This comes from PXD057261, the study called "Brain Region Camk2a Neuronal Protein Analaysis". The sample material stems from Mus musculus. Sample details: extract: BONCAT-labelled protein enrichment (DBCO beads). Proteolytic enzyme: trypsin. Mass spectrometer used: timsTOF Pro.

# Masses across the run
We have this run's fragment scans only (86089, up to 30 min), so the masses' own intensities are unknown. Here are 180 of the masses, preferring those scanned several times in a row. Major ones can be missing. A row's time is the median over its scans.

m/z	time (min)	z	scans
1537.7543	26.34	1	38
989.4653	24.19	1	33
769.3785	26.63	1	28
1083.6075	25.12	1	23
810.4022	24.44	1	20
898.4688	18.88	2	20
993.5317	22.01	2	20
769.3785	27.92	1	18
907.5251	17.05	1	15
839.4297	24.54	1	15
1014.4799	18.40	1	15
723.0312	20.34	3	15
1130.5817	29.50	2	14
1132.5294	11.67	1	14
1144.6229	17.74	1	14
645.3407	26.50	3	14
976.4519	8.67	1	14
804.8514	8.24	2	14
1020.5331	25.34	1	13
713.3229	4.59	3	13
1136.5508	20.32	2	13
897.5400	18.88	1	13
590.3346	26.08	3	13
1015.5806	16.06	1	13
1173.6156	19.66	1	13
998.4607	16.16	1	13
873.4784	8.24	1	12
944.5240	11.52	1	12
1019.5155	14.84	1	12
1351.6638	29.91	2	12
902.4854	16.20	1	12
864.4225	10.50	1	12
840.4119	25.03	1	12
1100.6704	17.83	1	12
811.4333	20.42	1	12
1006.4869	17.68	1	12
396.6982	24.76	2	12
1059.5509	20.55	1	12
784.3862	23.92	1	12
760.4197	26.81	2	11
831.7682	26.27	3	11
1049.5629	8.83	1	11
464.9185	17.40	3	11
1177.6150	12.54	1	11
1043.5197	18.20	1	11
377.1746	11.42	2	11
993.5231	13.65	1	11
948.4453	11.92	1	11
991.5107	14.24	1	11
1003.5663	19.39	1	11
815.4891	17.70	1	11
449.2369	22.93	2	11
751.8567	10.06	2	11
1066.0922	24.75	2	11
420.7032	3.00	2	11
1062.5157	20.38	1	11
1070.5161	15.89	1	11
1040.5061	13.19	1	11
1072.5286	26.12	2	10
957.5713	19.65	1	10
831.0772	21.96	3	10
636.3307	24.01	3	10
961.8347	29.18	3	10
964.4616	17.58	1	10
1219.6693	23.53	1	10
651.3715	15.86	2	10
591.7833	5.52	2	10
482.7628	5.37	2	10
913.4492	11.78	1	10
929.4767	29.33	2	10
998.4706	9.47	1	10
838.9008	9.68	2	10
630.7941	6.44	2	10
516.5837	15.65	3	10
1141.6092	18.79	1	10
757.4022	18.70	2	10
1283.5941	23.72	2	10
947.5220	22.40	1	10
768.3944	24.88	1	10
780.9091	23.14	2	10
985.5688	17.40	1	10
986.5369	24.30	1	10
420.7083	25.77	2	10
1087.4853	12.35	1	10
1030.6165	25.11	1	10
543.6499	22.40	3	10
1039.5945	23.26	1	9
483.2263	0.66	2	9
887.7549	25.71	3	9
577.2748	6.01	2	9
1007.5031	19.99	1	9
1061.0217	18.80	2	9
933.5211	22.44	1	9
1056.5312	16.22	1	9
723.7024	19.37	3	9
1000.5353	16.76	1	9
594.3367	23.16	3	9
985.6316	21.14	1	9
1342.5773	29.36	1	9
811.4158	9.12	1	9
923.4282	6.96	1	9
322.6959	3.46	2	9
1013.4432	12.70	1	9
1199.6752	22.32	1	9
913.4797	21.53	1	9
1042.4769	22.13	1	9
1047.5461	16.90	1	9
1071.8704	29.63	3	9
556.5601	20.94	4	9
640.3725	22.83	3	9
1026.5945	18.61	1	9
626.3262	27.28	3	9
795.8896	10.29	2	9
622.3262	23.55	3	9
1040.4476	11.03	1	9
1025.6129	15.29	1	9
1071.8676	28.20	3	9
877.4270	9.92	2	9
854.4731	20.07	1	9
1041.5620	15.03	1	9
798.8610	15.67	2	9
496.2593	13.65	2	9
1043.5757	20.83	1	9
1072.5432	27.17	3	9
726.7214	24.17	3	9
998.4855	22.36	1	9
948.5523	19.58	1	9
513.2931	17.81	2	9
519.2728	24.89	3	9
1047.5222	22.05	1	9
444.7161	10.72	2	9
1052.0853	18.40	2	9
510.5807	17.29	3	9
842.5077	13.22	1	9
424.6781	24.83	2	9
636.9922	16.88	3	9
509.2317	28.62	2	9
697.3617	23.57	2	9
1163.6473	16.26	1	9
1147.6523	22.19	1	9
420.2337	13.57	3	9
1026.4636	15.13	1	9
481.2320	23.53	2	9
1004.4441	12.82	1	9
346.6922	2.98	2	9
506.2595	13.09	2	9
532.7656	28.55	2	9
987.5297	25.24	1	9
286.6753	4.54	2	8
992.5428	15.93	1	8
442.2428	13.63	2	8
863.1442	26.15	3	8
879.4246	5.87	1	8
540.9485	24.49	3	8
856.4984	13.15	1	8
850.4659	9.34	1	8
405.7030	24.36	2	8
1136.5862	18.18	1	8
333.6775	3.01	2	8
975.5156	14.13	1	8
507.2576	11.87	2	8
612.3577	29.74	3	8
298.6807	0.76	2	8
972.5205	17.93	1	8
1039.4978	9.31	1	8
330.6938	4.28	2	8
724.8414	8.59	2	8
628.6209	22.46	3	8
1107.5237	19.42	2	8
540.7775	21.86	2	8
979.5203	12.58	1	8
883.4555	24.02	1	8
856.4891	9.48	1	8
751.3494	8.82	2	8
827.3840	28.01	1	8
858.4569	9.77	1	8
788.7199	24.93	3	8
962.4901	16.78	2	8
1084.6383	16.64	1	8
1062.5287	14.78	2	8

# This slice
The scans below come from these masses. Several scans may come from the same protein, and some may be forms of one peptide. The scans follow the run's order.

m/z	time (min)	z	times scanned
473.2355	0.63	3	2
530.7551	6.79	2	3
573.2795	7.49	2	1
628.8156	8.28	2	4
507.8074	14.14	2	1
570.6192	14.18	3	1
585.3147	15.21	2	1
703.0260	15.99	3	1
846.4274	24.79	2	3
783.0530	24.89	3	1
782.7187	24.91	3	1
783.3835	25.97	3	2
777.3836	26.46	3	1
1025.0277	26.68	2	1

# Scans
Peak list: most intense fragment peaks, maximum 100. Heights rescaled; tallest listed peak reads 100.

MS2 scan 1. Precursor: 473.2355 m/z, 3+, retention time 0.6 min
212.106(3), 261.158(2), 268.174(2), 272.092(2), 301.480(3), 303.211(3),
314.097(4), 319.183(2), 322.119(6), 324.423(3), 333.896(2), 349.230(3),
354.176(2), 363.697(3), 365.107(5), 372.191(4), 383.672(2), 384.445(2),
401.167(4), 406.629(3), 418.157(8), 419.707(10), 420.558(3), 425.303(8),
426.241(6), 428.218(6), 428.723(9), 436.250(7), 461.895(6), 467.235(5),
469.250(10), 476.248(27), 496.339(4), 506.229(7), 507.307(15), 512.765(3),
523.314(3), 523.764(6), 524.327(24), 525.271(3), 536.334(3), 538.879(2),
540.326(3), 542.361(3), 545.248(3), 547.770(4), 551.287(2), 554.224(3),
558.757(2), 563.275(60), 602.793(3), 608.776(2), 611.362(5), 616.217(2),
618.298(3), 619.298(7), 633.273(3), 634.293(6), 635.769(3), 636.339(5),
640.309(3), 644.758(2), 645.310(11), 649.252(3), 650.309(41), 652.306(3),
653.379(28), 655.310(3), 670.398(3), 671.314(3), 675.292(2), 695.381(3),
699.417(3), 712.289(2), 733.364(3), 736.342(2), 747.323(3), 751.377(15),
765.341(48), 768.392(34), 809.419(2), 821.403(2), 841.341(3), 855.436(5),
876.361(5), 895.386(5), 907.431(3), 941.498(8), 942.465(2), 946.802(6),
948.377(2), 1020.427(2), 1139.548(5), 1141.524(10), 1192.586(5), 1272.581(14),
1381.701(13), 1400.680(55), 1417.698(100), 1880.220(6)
Fragment ions:
y2 +NK	261.158
y4 +SQ	476.248
y5 +S	563.275
y6 +S	650.309
y7 +D	765.341
y12++	645.310
b5	524.327
b6 +E	653.379
b7 +D	768.392
b8 +S	855.436
b8++	428.218
b9 +S	942.465
y3-NH3	372.191
y6-NH3	633.273
y7-H2O	747.323
y8-H2O	876.361
y9-NH3	948.377
y12-NH3	1272.581
b2-NH3	268.174
b5-NH3	507.307
b6-NH3	636.339
b7-NH3	751.377
b8-NH3++	419.707
b11-H2O	1139.548
a5	496.339
precursor-H2O+++	467.235
precursor	1417.698
Call: KRPAAEDSSSQNK [very likely, 90%]
Protein: Cyclin-dependent kinase inhibitor 1B (Cdkn1b, P46414)

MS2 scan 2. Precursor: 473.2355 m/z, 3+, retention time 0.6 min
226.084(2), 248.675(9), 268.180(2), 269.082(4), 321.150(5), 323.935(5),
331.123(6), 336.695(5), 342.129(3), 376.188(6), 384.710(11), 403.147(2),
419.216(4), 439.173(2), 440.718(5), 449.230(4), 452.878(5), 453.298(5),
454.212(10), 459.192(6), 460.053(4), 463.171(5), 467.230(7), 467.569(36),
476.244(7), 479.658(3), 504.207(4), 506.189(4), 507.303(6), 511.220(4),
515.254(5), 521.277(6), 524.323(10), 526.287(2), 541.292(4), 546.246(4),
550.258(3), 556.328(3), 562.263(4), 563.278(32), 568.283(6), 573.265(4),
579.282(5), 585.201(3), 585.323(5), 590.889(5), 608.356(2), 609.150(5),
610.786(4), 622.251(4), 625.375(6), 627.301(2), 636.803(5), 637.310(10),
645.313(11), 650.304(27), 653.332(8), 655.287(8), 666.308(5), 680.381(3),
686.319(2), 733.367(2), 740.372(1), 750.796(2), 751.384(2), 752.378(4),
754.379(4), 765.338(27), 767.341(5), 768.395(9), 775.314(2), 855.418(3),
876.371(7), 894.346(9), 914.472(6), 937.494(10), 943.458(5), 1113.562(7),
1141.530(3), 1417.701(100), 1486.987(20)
Same precursor as scan 1 and at about the same time. Recurring here: that scan's b5, b7, b8, y4, y5, y6, y7 and y12++.
Fragment ions:
y4	476.244
y5 +S	563.278
y6 +S	650.304
y7 +D	765.338
y12++	645.313
b4	453.298
b5 +A	524.323
b7 +ED	768.395
b7++	384.710
b8 +S	855.418
b10++ +SS	515.254
b11++ +Q	579.282
y5-NH3	546.246
y8-H2O	876.371
y8-NH3++	439.173
y12-NH3++	636.803
b2-NH3	268.180
b5-NH3	507.303
b7-NH3	751.384
b7-NH3++	376.188
b8-H2O++	419.216
b12-H2O++	627.301
precursor-H2O+++	467.230
precursor-NH3+++	467.569
precursor	1417.701
internal AEDS	403.147
Call: KRPAAEDSSSQNK [very likely, 90%]
Protein: Cyclin-dependent kinase inhibitor 1B (Cdkn1b, P46414)

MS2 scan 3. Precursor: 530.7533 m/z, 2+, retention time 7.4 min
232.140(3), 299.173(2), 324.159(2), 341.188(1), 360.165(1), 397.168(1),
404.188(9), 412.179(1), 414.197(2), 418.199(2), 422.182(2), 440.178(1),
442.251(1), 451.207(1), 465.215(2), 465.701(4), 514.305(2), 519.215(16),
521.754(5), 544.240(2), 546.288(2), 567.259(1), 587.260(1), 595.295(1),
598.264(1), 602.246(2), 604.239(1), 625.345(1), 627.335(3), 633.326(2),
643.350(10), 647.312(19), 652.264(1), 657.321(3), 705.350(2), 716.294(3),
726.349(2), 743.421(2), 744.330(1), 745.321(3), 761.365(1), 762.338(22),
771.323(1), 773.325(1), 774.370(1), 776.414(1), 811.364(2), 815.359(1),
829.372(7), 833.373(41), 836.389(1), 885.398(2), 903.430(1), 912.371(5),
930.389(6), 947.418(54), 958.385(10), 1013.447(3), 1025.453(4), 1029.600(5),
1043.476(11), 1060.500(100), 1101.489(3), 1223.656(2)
Fragment ions:
y2 +GR	232.140
y4 +GD	404.188
y5 +D	519.215
y6 +K	647.312
y6++	324.159
y7 +D	762.338
y8 +A	833.373
y9 +N	947.418
b3 +INA	299.173
b4 +D	414.197
b6 +KD	657.321
b8 +GD	829.372
y7-H2O	744.330
y7-NH3	745.321
y8-H2O	815.359
y9-NH3	930.389
y9-NH3++	465.701
b4-NH3	397.168
b8-H2O	811.364
precursor-H2O++	521.754
precursor	1060.500
Call: INADKDGDGR [near certain, 99%]
Protein: Calcineurin subunit B type 1 (Ppp3r1, Q63810)

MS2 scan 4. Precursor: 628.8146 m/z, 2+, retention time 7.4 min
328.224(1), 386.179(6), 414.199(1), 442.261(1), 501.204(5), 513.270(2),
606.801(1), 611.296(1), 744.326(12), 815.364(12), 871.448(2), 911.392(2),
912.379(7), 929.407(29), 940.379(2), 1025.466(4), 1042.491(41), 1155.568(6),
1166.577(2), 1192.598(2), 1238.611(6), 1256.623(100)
Fragment ions:
y4	386.179
y5 +D	501.204
y7 +DK	744.326
y8 +A	815.364
y9 +N	929.407
y10 +I	1042.491
y11 +I	1155.568
b3 +TII	328.224
b4 +N	442.261
b8	871.448
y9-H2O	911.392
y9-NH3	912.379
y10-NH3	1025.466
b6-NH3	611.296
precursor	1256.623
internal INAD	414.199
Call: TIINADKDGD(-18.01)GR [very likely, 85%]
Protein: Calcineurin subunit B type 1 (Ppp3r1, Q63810)

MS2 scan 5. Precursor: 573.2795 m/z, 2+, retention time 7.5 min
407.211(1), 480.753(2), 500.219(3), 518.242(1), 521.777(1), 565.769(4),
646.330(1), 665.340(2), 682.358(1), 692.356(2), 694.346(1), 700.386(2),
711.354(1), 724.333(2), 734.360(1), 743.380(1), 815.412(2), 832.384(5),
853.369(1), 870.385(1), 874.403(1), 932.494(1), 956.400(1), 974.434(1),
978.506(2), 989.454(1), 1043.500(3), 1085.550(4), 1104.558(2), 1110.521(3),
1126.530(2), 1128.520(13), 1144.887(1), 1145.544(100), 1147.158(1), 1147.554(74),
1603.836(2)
Fragment ions:
y5	646.330
y9	989.454
b5	500.219
b8 +PLC(+57.02)	870.385
b8-NH3	853.369
precursor	1145.544
Call: RDGGNPLC(+57.02)TR [very likely, 90%]
Protein: Vacuolar protein sorting-associated protein 11 homolog (Vps11, Q91W86)

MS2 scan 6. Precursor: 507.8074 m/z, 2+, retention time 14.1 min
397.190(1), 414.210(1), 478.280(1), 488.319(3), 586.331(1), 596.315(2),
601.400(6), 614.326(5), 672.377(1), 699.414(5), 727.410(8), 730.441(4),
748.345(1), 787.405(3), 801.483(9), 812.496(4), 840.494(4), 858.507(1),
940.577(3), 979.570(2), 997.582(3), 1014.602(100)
Fragment ions:
y4	488.319
y5 +L	601.400
y6 +E	730.441
y7 +A	801.483
b4	414.210
b6 +LS	614.326
b7 +L	727.410
b8 +L	840.494
b6-H2O	596.315
a6	586.331
a7	699.414
a8	812.496
precursor	1014.602
Call: GRAELSLLR [near certain, 99%]
Protein: Transmembrane anterior posterior transformation protein 1 (Tapt1, Q4VBD2)

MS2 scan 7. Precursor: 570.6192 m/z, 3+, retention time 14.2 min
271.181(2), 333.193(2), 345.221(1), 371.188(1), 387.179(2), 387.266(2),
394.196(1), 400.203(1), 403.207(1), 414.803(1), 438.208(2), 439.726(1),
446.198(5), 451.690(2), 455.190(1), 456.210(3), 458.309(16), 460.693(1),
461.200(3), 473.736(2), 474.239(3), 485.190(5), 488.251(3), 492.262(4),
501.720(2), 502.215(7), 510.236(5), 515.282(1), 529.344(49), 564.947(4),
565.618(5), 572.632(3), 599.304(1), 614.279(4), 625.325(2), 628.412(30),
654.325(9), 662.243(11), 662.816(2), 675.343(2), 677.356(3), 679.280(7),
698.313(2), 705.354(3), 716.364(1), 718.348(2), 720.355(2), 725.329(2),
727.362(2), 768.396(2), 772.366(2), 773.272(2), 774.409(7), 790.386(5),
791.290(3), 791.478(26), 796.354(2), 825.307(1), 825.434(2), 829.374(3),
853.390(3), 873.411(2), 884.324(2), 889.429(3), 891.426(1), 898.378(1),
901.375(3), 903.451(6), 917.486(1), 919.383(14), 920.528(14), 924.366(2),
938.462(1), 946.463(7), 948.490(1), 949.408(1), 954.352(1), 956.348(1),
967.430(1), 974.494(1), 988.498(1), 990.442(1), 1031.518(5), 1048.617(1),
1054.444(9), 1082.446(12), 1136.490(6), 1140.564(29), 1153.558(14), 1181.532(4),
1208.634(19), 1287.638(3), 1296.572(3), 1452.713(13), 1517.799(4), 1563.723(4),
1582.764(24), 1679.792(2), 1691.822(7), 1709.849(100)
Fragment ions:
y3 +VLR	387.266
y4 +A	458.309
y5 +A	529.344
y6 +V	628.412
y7 +Y	791.478
y8 +E	920.528
y9 +K	1048.617
y10 +C(+57.02)	1208.634
y12 +ED	1452.713
b4	502.215
b5 +C(+57.02)	662.243
b7 +KE	919.383
b8 +Y	1082.446
b9 +V	1181.532
y2-NH3	271.181
y12-NH3++	718.348
y13-H2O	1563.723
b4-NH3	485.190
b7-H2O	901.375
b7-NH3++	451.690
precursor-NH3+++	564.947
precursor	1709.849
Call: KEEDC(+57.02)KEYVAAVLR [near certain, 99%]
Protein: Vacuolar protein sorting-associated protein 11 homolog (Vps11, Q91W86)

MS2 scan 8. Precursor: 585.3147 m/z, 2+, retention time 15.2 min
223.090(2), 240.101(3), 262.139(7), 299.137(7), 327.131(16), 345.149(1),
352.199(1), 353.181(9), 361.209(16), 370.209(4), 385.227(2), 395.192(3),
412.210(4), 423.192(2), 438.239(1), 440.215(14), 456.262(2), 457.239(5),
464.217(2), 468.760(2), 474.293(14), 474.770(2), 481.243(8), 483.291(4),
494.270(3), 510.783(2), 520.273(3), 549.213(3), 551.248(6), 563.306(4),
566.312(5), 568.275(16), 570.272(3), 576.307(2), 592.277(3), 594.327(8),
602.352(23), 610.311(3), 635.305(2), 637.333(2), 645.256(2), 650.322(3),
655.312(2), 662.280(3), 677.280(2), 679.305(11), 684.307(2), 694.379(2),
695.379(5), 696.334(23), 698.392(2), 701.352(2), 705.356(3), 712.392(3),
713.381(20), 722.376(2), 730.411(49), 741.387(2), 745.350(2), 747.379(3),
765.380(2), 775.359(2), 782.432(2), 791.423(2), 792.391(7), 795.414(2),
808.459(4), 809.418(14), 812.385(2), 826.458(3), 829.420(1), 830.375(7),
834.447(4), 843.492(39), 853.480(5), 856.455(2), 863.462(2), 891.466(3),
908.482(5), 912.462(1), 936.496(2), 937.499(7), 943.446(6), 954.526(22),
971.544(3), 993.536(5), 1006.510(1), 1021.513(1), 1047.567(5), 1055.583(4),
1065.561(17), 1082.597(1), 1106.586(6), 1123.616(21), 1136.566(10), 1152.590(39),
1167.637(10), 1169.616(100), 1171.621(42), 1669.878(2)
Fragment ions:
y2 +DK	262.139
y3 +V	361.209
y4 +I	474.293
y5 +Q	602.352
y6 +Q	730.411
y7 +L	843.492
b3 +D(-18.01)TQ	327.131
b4 +L	440.215
b5 +Q	568.275
b6 +Q	696.334
b7 +I	809.418
b8 +V	908.482
y6-NH3	713.381
y8-NH3	954.526
y9-NH3	1055.583
b4-NH3	423.192
b5-NH3	551.248
b6-NH3	679.305
b7-NH3	792.391
b8-NH3	891.466
a3	299.137
precursor-H2O++	576.307
precursor	1169.616
internal QLQ	370.209
internal LQQI	483.291
Call: D(-18.01)TQLQQIVDK [toss-up, 60%] / DT(-18.01)QLQQIVDK [long shot, 30%]
These differ only in where the modification sits.
Protein: Calcineurin subunit B type 1 (Ppp3r1, Q63810)

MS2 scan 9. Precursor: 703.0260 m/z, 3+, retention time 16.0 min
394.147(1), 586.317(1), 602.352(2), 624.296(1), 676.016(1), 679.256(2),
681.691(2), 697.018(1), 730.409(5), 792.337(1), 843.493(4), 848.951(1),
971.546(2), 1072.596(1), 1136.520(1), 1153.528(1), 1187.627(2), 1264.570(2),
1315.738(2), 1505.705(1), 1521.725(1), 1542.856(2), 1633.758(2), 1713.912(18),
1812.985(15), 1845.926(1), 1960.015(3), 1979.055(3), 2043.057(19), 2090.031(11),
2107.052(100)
Fragment ions:
y5	602.352
y6 +Q	730.409
y7 +L	843.493
y8 +Q	971.546
y9 +T	1072.596
y10 +D	1187.627
y11 +K	1315.738
y13 +NL	1542.856
y15 +GN	1713.912
y16 +V	1812.985
y17 +M(+15.99)	1960.015
b3 +M(+15.99)M(+15.99)V	394.147
b6 +GNN	679.256
b7 +L	792.337
b10 +KDT	1136.520
b11 +Q	1264.570
b13 +LQ	1505.705
b14 +Q	1633.758
b16 +IV	1845.926
y15-NH3++	848.951
precursor-CH4SO+++	681.691
precursor-H2O+++	697.018
precursor	2107.052
Call: M(+15.99)M(+15.99)VGNNLKDTQLQQIVDK [near certain, 99%]
Protein: Calcineurin subunit B type 1 (Ppp3r1, Q63810)

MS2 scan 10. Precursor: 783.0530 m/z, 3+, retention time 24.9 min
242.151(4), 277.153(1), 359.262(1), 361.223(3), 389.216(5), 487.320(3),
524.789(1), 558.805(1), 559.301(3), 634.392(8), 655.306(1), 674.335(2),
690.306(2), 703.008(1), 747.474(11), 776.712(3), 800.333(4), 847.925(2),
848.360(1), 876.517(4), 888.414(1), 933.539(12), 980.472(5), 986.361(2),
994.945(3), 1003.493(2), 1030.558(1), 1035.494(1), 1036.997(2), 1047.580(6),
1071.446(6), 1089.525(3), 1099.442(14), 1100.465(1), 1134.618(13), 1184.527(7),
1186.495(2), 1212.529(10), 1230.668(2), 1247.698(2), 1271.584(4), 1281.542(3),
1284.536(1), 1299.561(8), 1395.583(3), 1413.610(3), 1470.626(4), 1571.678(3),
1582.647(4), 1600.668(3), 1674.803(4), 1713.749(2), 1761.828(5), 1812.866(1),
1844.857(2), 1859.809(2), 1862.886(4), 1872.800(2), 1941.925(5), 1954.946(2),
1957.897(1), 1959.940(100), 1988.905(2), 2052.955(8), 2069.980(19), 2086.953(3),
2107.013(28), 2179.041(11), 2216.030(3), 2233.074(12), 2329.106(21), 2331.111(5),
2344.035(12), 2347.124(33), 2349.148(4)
Fragment ions: none
Call: no peptide assigned

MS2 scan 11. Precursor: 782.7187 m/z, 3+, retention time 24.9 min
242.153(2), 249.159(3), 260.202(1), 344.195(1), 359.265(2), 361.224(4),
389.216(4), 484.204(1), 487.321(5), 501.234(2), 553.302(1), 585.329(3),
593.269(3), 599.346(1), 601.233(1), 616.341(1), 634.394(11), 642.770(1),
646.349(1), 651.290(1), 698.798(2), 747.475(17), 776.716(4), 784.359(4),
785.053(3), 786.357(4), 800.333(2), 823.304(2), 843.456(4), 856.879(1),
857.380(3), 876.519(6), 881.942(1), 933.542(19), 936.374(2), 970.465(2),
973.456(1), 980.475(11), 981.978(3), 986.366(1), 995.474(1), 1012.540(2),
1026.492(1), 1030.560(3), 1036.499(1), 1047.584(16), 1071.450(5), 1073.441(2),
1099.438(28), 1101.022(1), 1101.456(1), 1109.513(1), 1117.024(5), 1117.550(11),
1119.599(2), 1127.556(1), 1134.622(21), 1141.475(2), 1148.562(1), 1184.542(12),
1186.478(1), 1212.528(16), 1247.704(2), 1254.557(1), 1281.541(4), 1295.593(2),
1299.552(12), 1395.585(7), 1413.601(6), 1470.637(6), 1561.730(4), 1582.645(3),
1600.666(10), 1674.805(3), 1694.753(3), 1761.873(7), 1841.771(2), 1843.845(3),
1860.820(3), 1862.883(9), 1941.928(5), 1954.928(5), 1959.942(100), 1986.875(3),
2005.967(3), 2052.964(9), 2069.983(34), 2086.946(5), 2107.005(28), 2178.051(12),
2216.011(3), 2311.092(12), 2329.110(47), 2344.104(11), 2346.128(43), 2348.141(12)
Fragment ions:
y2 +LK	260.202
y3 +V	359.265
y4 +Q	487.321
y5 +F	634.394
y6 +L	747.475
y7 +E	876.519
y8 +G	933.542
y9 +N	1047.584
y10 +S	1134.622
y11 +I	1247.704
y17	1954.928
y18 +D	2069.983
y19++ +Y	1117.024
b8	936.374
b9 +Y	1099.438
b10 +I	1212.528
b11 +S	1299.552
b12 +N	1413.601
b13 +G	1470.637
b14++ +E	800.333
b15++ +L	856.879
b18 +FQV	2086.946
y9-NH3	1030.560
y18-NH3	2052.964
y18-H2O++	1026.492
y19-NH3	2216.011
b11-H2O	1281.541
b12-H2O	1395.585
b12-NH3++	698.798
b14-NH3	1582.645
b15-H2O	1694.753
a2	249.159
a9	1071.450
precursor-H2O+++	776.716
precursor	2346.128
internal LFQ	389.216
Call: IYDM(+15.99)D(-18.01)KDGYISNGELFQVLK [long shot, 30%] / IYDM(+15.99)DKD(-18.01)GYISNGELFQVLK [long shot, 30%] / IYD(-18.01)M(+15.99)DKDGYISNGELFQVLK [long shot, 30%]
These differ only in where the modification sits.
Protein: Calcineurin subunit B type 1 (Ppp3r1, Q63810)

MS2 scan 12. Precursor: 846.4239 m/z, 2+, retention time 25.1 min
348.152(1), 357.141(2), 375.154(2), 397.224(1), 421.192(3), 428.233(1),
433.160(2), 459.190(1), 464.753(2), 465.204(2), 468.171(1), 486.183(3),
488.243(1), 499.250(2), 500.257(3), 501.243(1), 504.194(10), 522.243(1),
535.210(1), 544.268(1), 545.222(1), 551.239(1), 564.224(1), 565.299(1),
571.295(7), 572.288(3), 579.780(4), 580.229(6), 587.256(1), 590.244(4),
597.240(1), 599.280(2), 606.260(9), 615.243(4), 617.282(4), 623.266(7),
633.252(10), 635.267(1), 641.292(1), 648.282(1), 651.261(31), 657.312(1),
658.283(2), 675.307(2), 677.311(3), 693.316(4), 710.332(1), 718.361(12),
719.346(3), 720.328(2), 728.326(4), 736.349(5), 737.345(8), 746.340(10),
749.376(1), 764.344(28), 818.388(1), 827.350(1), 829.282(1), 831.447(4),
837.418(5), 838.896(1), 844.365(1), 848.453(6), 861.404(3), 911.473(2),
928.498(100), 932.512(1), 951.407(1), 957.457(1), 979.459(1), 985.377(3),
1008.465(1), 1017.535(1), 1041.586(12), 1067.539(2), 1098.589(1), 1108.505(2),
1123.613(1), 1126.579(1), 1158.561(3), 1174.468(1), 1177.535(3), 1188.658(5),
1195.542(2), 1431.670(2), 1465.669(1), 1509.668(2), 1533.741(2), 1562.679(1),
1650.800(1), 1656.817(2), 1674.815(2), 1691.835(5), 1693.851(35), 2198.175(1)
Fragment ions:
y4	500.257
y5 +A	571.295
y6 +F	718.361
y7 +I	831.447
y8 +P	928.498
y8++	464.753
y9 +I	1041.586
y10 +F	1188.658
b4	375.154
b5 +E	504.194
b6 +F	651.261
b7 +I	764.344
b8 +P	861.404
y8-NH3	911.473
b4-H2O	357.141
b5-H2O	486.183
b6-H2O	633.252
b7-H2O	746.340
a6	623.266
a7	736.349
precursor-H2O++	837.418
precursor	1691.835
Call: ASSEEFIPIFANNPR [near certain, 99%]
Protein: Vacuolar protein sorting-associated protein 11 homolog (Vps11, Q91W86)

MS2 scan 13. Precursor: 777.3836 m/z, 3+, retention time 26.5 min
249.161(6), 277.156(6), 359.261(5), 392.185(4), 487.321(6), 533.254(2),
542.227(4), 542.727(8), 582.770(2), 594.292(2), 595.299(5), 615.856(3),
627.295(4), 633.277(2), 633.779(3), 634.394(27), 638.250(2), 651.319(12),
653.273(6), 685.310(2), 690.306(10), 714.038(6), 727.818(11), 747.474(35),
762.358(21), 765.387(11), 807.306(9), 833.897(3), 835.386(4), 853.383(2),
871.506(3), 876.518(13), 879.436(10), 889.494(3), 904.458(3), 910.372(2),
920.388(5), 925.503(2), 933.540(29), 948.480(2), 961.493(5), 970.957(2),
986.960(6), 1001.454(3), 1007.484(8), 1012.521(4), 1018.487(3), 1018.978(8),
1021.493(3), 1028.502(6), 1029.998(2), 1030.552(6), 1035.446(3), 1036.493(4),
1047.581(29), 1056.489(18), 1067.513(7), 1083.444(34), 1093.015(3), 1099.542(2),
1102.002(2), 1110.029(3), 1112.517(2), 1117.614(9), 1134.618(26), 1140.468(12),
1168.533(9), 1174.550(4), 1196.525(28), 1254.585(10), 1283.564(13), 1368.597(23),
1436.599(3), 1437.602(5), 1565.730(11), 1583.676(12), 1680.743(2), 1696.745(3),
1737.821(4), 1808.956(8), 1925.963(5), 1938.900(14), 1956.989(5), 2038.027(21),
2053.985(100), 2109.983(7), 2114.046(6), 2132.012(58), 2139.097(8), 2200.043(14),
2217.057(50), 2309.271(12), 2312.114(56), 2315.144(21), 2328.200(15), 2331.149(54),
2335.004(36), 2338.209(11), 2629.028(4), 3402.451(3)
Fragment ions:
y3 +VLK	359.261
y4 +Q	487.321
y5 +F	634.394
y6 +L	747.474
y7 +E	876.518
y8 +G	933.540
y9 +N	1047.581
y10 +S	1134.618
y16++	904.458
y18 +DM	2053.985
y19 +Y	2217.057
b2 +IY	277.156
b3 +D	392.185
b5 +MD	638.250
b8 +KD(-18.01)G	920.388
b9 +Y	1083.444
b9++	542.227
b10 +I	1196.525
b11 +S	1283.564
b13++ +NG	727.818
b14 +E	1583.676
b15 +L	1696.745
y9-NH3	1030.552
y18-H2O++	1018.487
y18-NH3++	1018.978
y19-NH3	2200.043
b11-H2O++	633.277
b11-NH3++	633.779
b12-H2O++	690.306
b13-H2O	1436.599
b13-NH3	1437.602
a2	249.161
a10	1168.533
Call: IYDMDKD(-18.01)GYISNGELFQVLK [likely, 80%] / IYDMD(-18.01)KDGYISNGELFQVLK [long shot, 5%]
These differ only in where the modification sits.
Protein: Calcineurin subunit B type 1 (Ppp3r1, Q63810)

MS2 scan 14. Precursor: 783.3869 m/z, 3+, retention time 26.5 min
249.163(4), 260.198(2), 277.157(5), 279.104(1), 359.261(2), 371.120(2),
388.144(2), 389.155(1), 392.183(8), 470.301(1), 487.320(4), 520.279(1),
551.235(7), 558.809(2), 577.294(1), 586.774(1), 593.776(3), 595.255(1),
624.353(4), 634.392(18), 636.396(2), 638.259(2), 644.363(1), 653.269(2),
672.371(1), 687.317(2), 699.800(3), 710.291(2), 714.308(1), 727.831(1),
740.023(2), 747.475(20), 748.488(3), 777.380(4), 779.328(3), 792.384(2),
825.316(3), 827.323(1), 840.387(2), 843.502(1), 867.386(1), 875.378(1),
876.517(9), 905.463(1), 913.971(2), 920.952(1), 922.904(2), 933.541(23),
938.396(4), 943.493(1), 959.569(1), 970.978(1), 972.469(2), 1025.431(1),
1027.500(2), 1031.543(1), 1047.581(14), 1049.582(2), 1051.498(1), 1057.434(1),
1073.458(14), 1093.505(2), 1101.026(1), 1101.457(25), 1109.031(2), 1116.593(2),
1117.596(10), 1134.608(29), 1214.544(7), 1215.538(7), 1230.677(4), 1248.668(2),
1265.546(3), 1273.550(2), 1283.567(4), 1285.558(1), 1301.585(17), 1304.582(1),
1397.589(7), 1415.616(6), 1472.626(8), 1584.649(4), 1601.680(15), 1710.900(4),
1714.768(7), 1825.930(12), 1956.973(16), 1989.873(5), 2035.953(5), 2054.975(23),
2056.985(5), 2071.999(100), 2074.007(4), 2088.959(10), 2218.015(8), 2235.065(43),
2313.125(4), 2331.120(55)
Fragment ions:
y2 +LK	260.198
y3 +V	359.261
y4 +Q	487.320
y5 +F	634.392
y6 +L	747.475
y7 +E	876.517
y8 +G	933.541
y9 +N	1047.581
y10 +S	1134.608
y11++ +I	624.353
y15	1710.900
y16 +D	1825.930
y17 +M	1956.973
y18 +D	2071.999
y19 +Y	2235.065
b2 +IY	277.157
b3 +D	392.183
b5 +MD	638.259
b8 +KDG	938.396
b9 +Y	1101.457
b9++	551.235
b10 +I	1214.544
b11 +S	1301.585
b12 +N	1415.616
b13 +G	1472.626
b14 +E	1601.680
b15 +L	1714.768
b17 +FQ	1989.873
b18 +V	2088.959
y4-NH3	470.301
y10-H2O	1116.593
y10-NH3	1117.596
y10-H2O++	558.809
y11-NH3	1230.677
y18-NH3	2054.975
y18-H2O++	1027.500
y19-NH3	2218.015
y19-H2O++	1109.031
b11-H2O	1283.567
b12-H2O	1397.589
b12-NH3++	699.800
b14-NH3	1584.649
b16-NH3++	922.904
a2	249.163
a9	1073.458
precursor-H2O+++	777.380
internal SNGE	388.144
b10 13C	1215.538
Call: IYDMDKDGYISNGELFQVLK [near certain, 99%]
Protein: Calcineurin subunit B type 1 (Ppp3r1, Q63810)

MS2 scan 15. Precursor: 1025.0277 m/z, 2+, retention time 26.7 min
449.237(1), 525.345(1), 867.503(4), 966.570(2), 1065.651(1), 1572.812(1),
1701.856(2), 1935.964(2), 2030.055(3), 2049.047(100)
Fragment ions:
y4	525.345
y8	867.503
y9 +V	966.570
y10 +V	1065.651
y14	1572.812
y15 +E	1701.856
y17 +SF	1935.964
precursor	2049.047
Call: ISFEEFC(+57.02)AVVGGLDIHKK [very likely, 90%]
Protein: Calcineurin subunit B type 1 (Ppp3r1, Q63810)

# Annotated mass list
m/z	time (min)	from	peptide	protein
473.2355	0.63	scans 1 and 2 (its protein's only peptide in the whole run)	KRPAAEDSSSQNK	Cdkn1b (rests on one peptide)
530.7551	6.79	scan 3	INADKDGDGR	Ppp3r1
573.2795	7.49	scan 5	RDGGNPLC(+57.02)TR	Vps11
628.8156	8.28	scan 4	TIINADKDGD(-18.01)GR	Ppp3r1
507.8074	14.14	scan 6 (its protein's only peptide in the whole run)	GRAELSLLR	Tapt1 (rests on one peptide)
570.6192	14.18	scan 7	KEEDC(+57.02)KEYVAAVLR	Vps11
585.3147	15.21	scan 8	D(-18.01)TQLQQIVDK (site uncertain)	Ppp3r1
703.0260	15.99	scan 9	M(+15.99)M(+15.99)VGNNLKDTQLQQIVDK	Ppp3r1
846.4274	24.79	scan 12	ASSEEFIPIFANNPR	Vps11
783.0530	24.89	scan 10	not assigned	-
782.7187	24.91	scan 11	IYDM(+15.99)D(-18.01)KDGYISNGELFQVLK (site uncertain)	Ppp3r1
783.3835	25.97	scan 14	IYDMDKDGYISNGELFQVLK	Ppp3r1
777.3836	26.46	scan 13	IYDMDKD(-18.01)GYISNGELFQVLK (site uncertain)	Ppp3r1
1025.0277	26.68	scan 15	ISFEEFC(+57.02)AVVGGLDIHKK	Ppp3r1

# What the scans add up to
- Scans 3, 4, 8, 9, 11, 13, 14 and 15: 6 peptides of Calcineurin subunit B type 1 (Ppp3r1, Q63810). These scans cover residues 98-165 of its 170 residues.
- Scans 5, 7 and 12: 3 peptides of Vacuolar protein sorting-associated protein 11 homolog (Vps11, Q91W86). These scans cover residues 121-130, 588-602 and 730-743 of its 941 residues.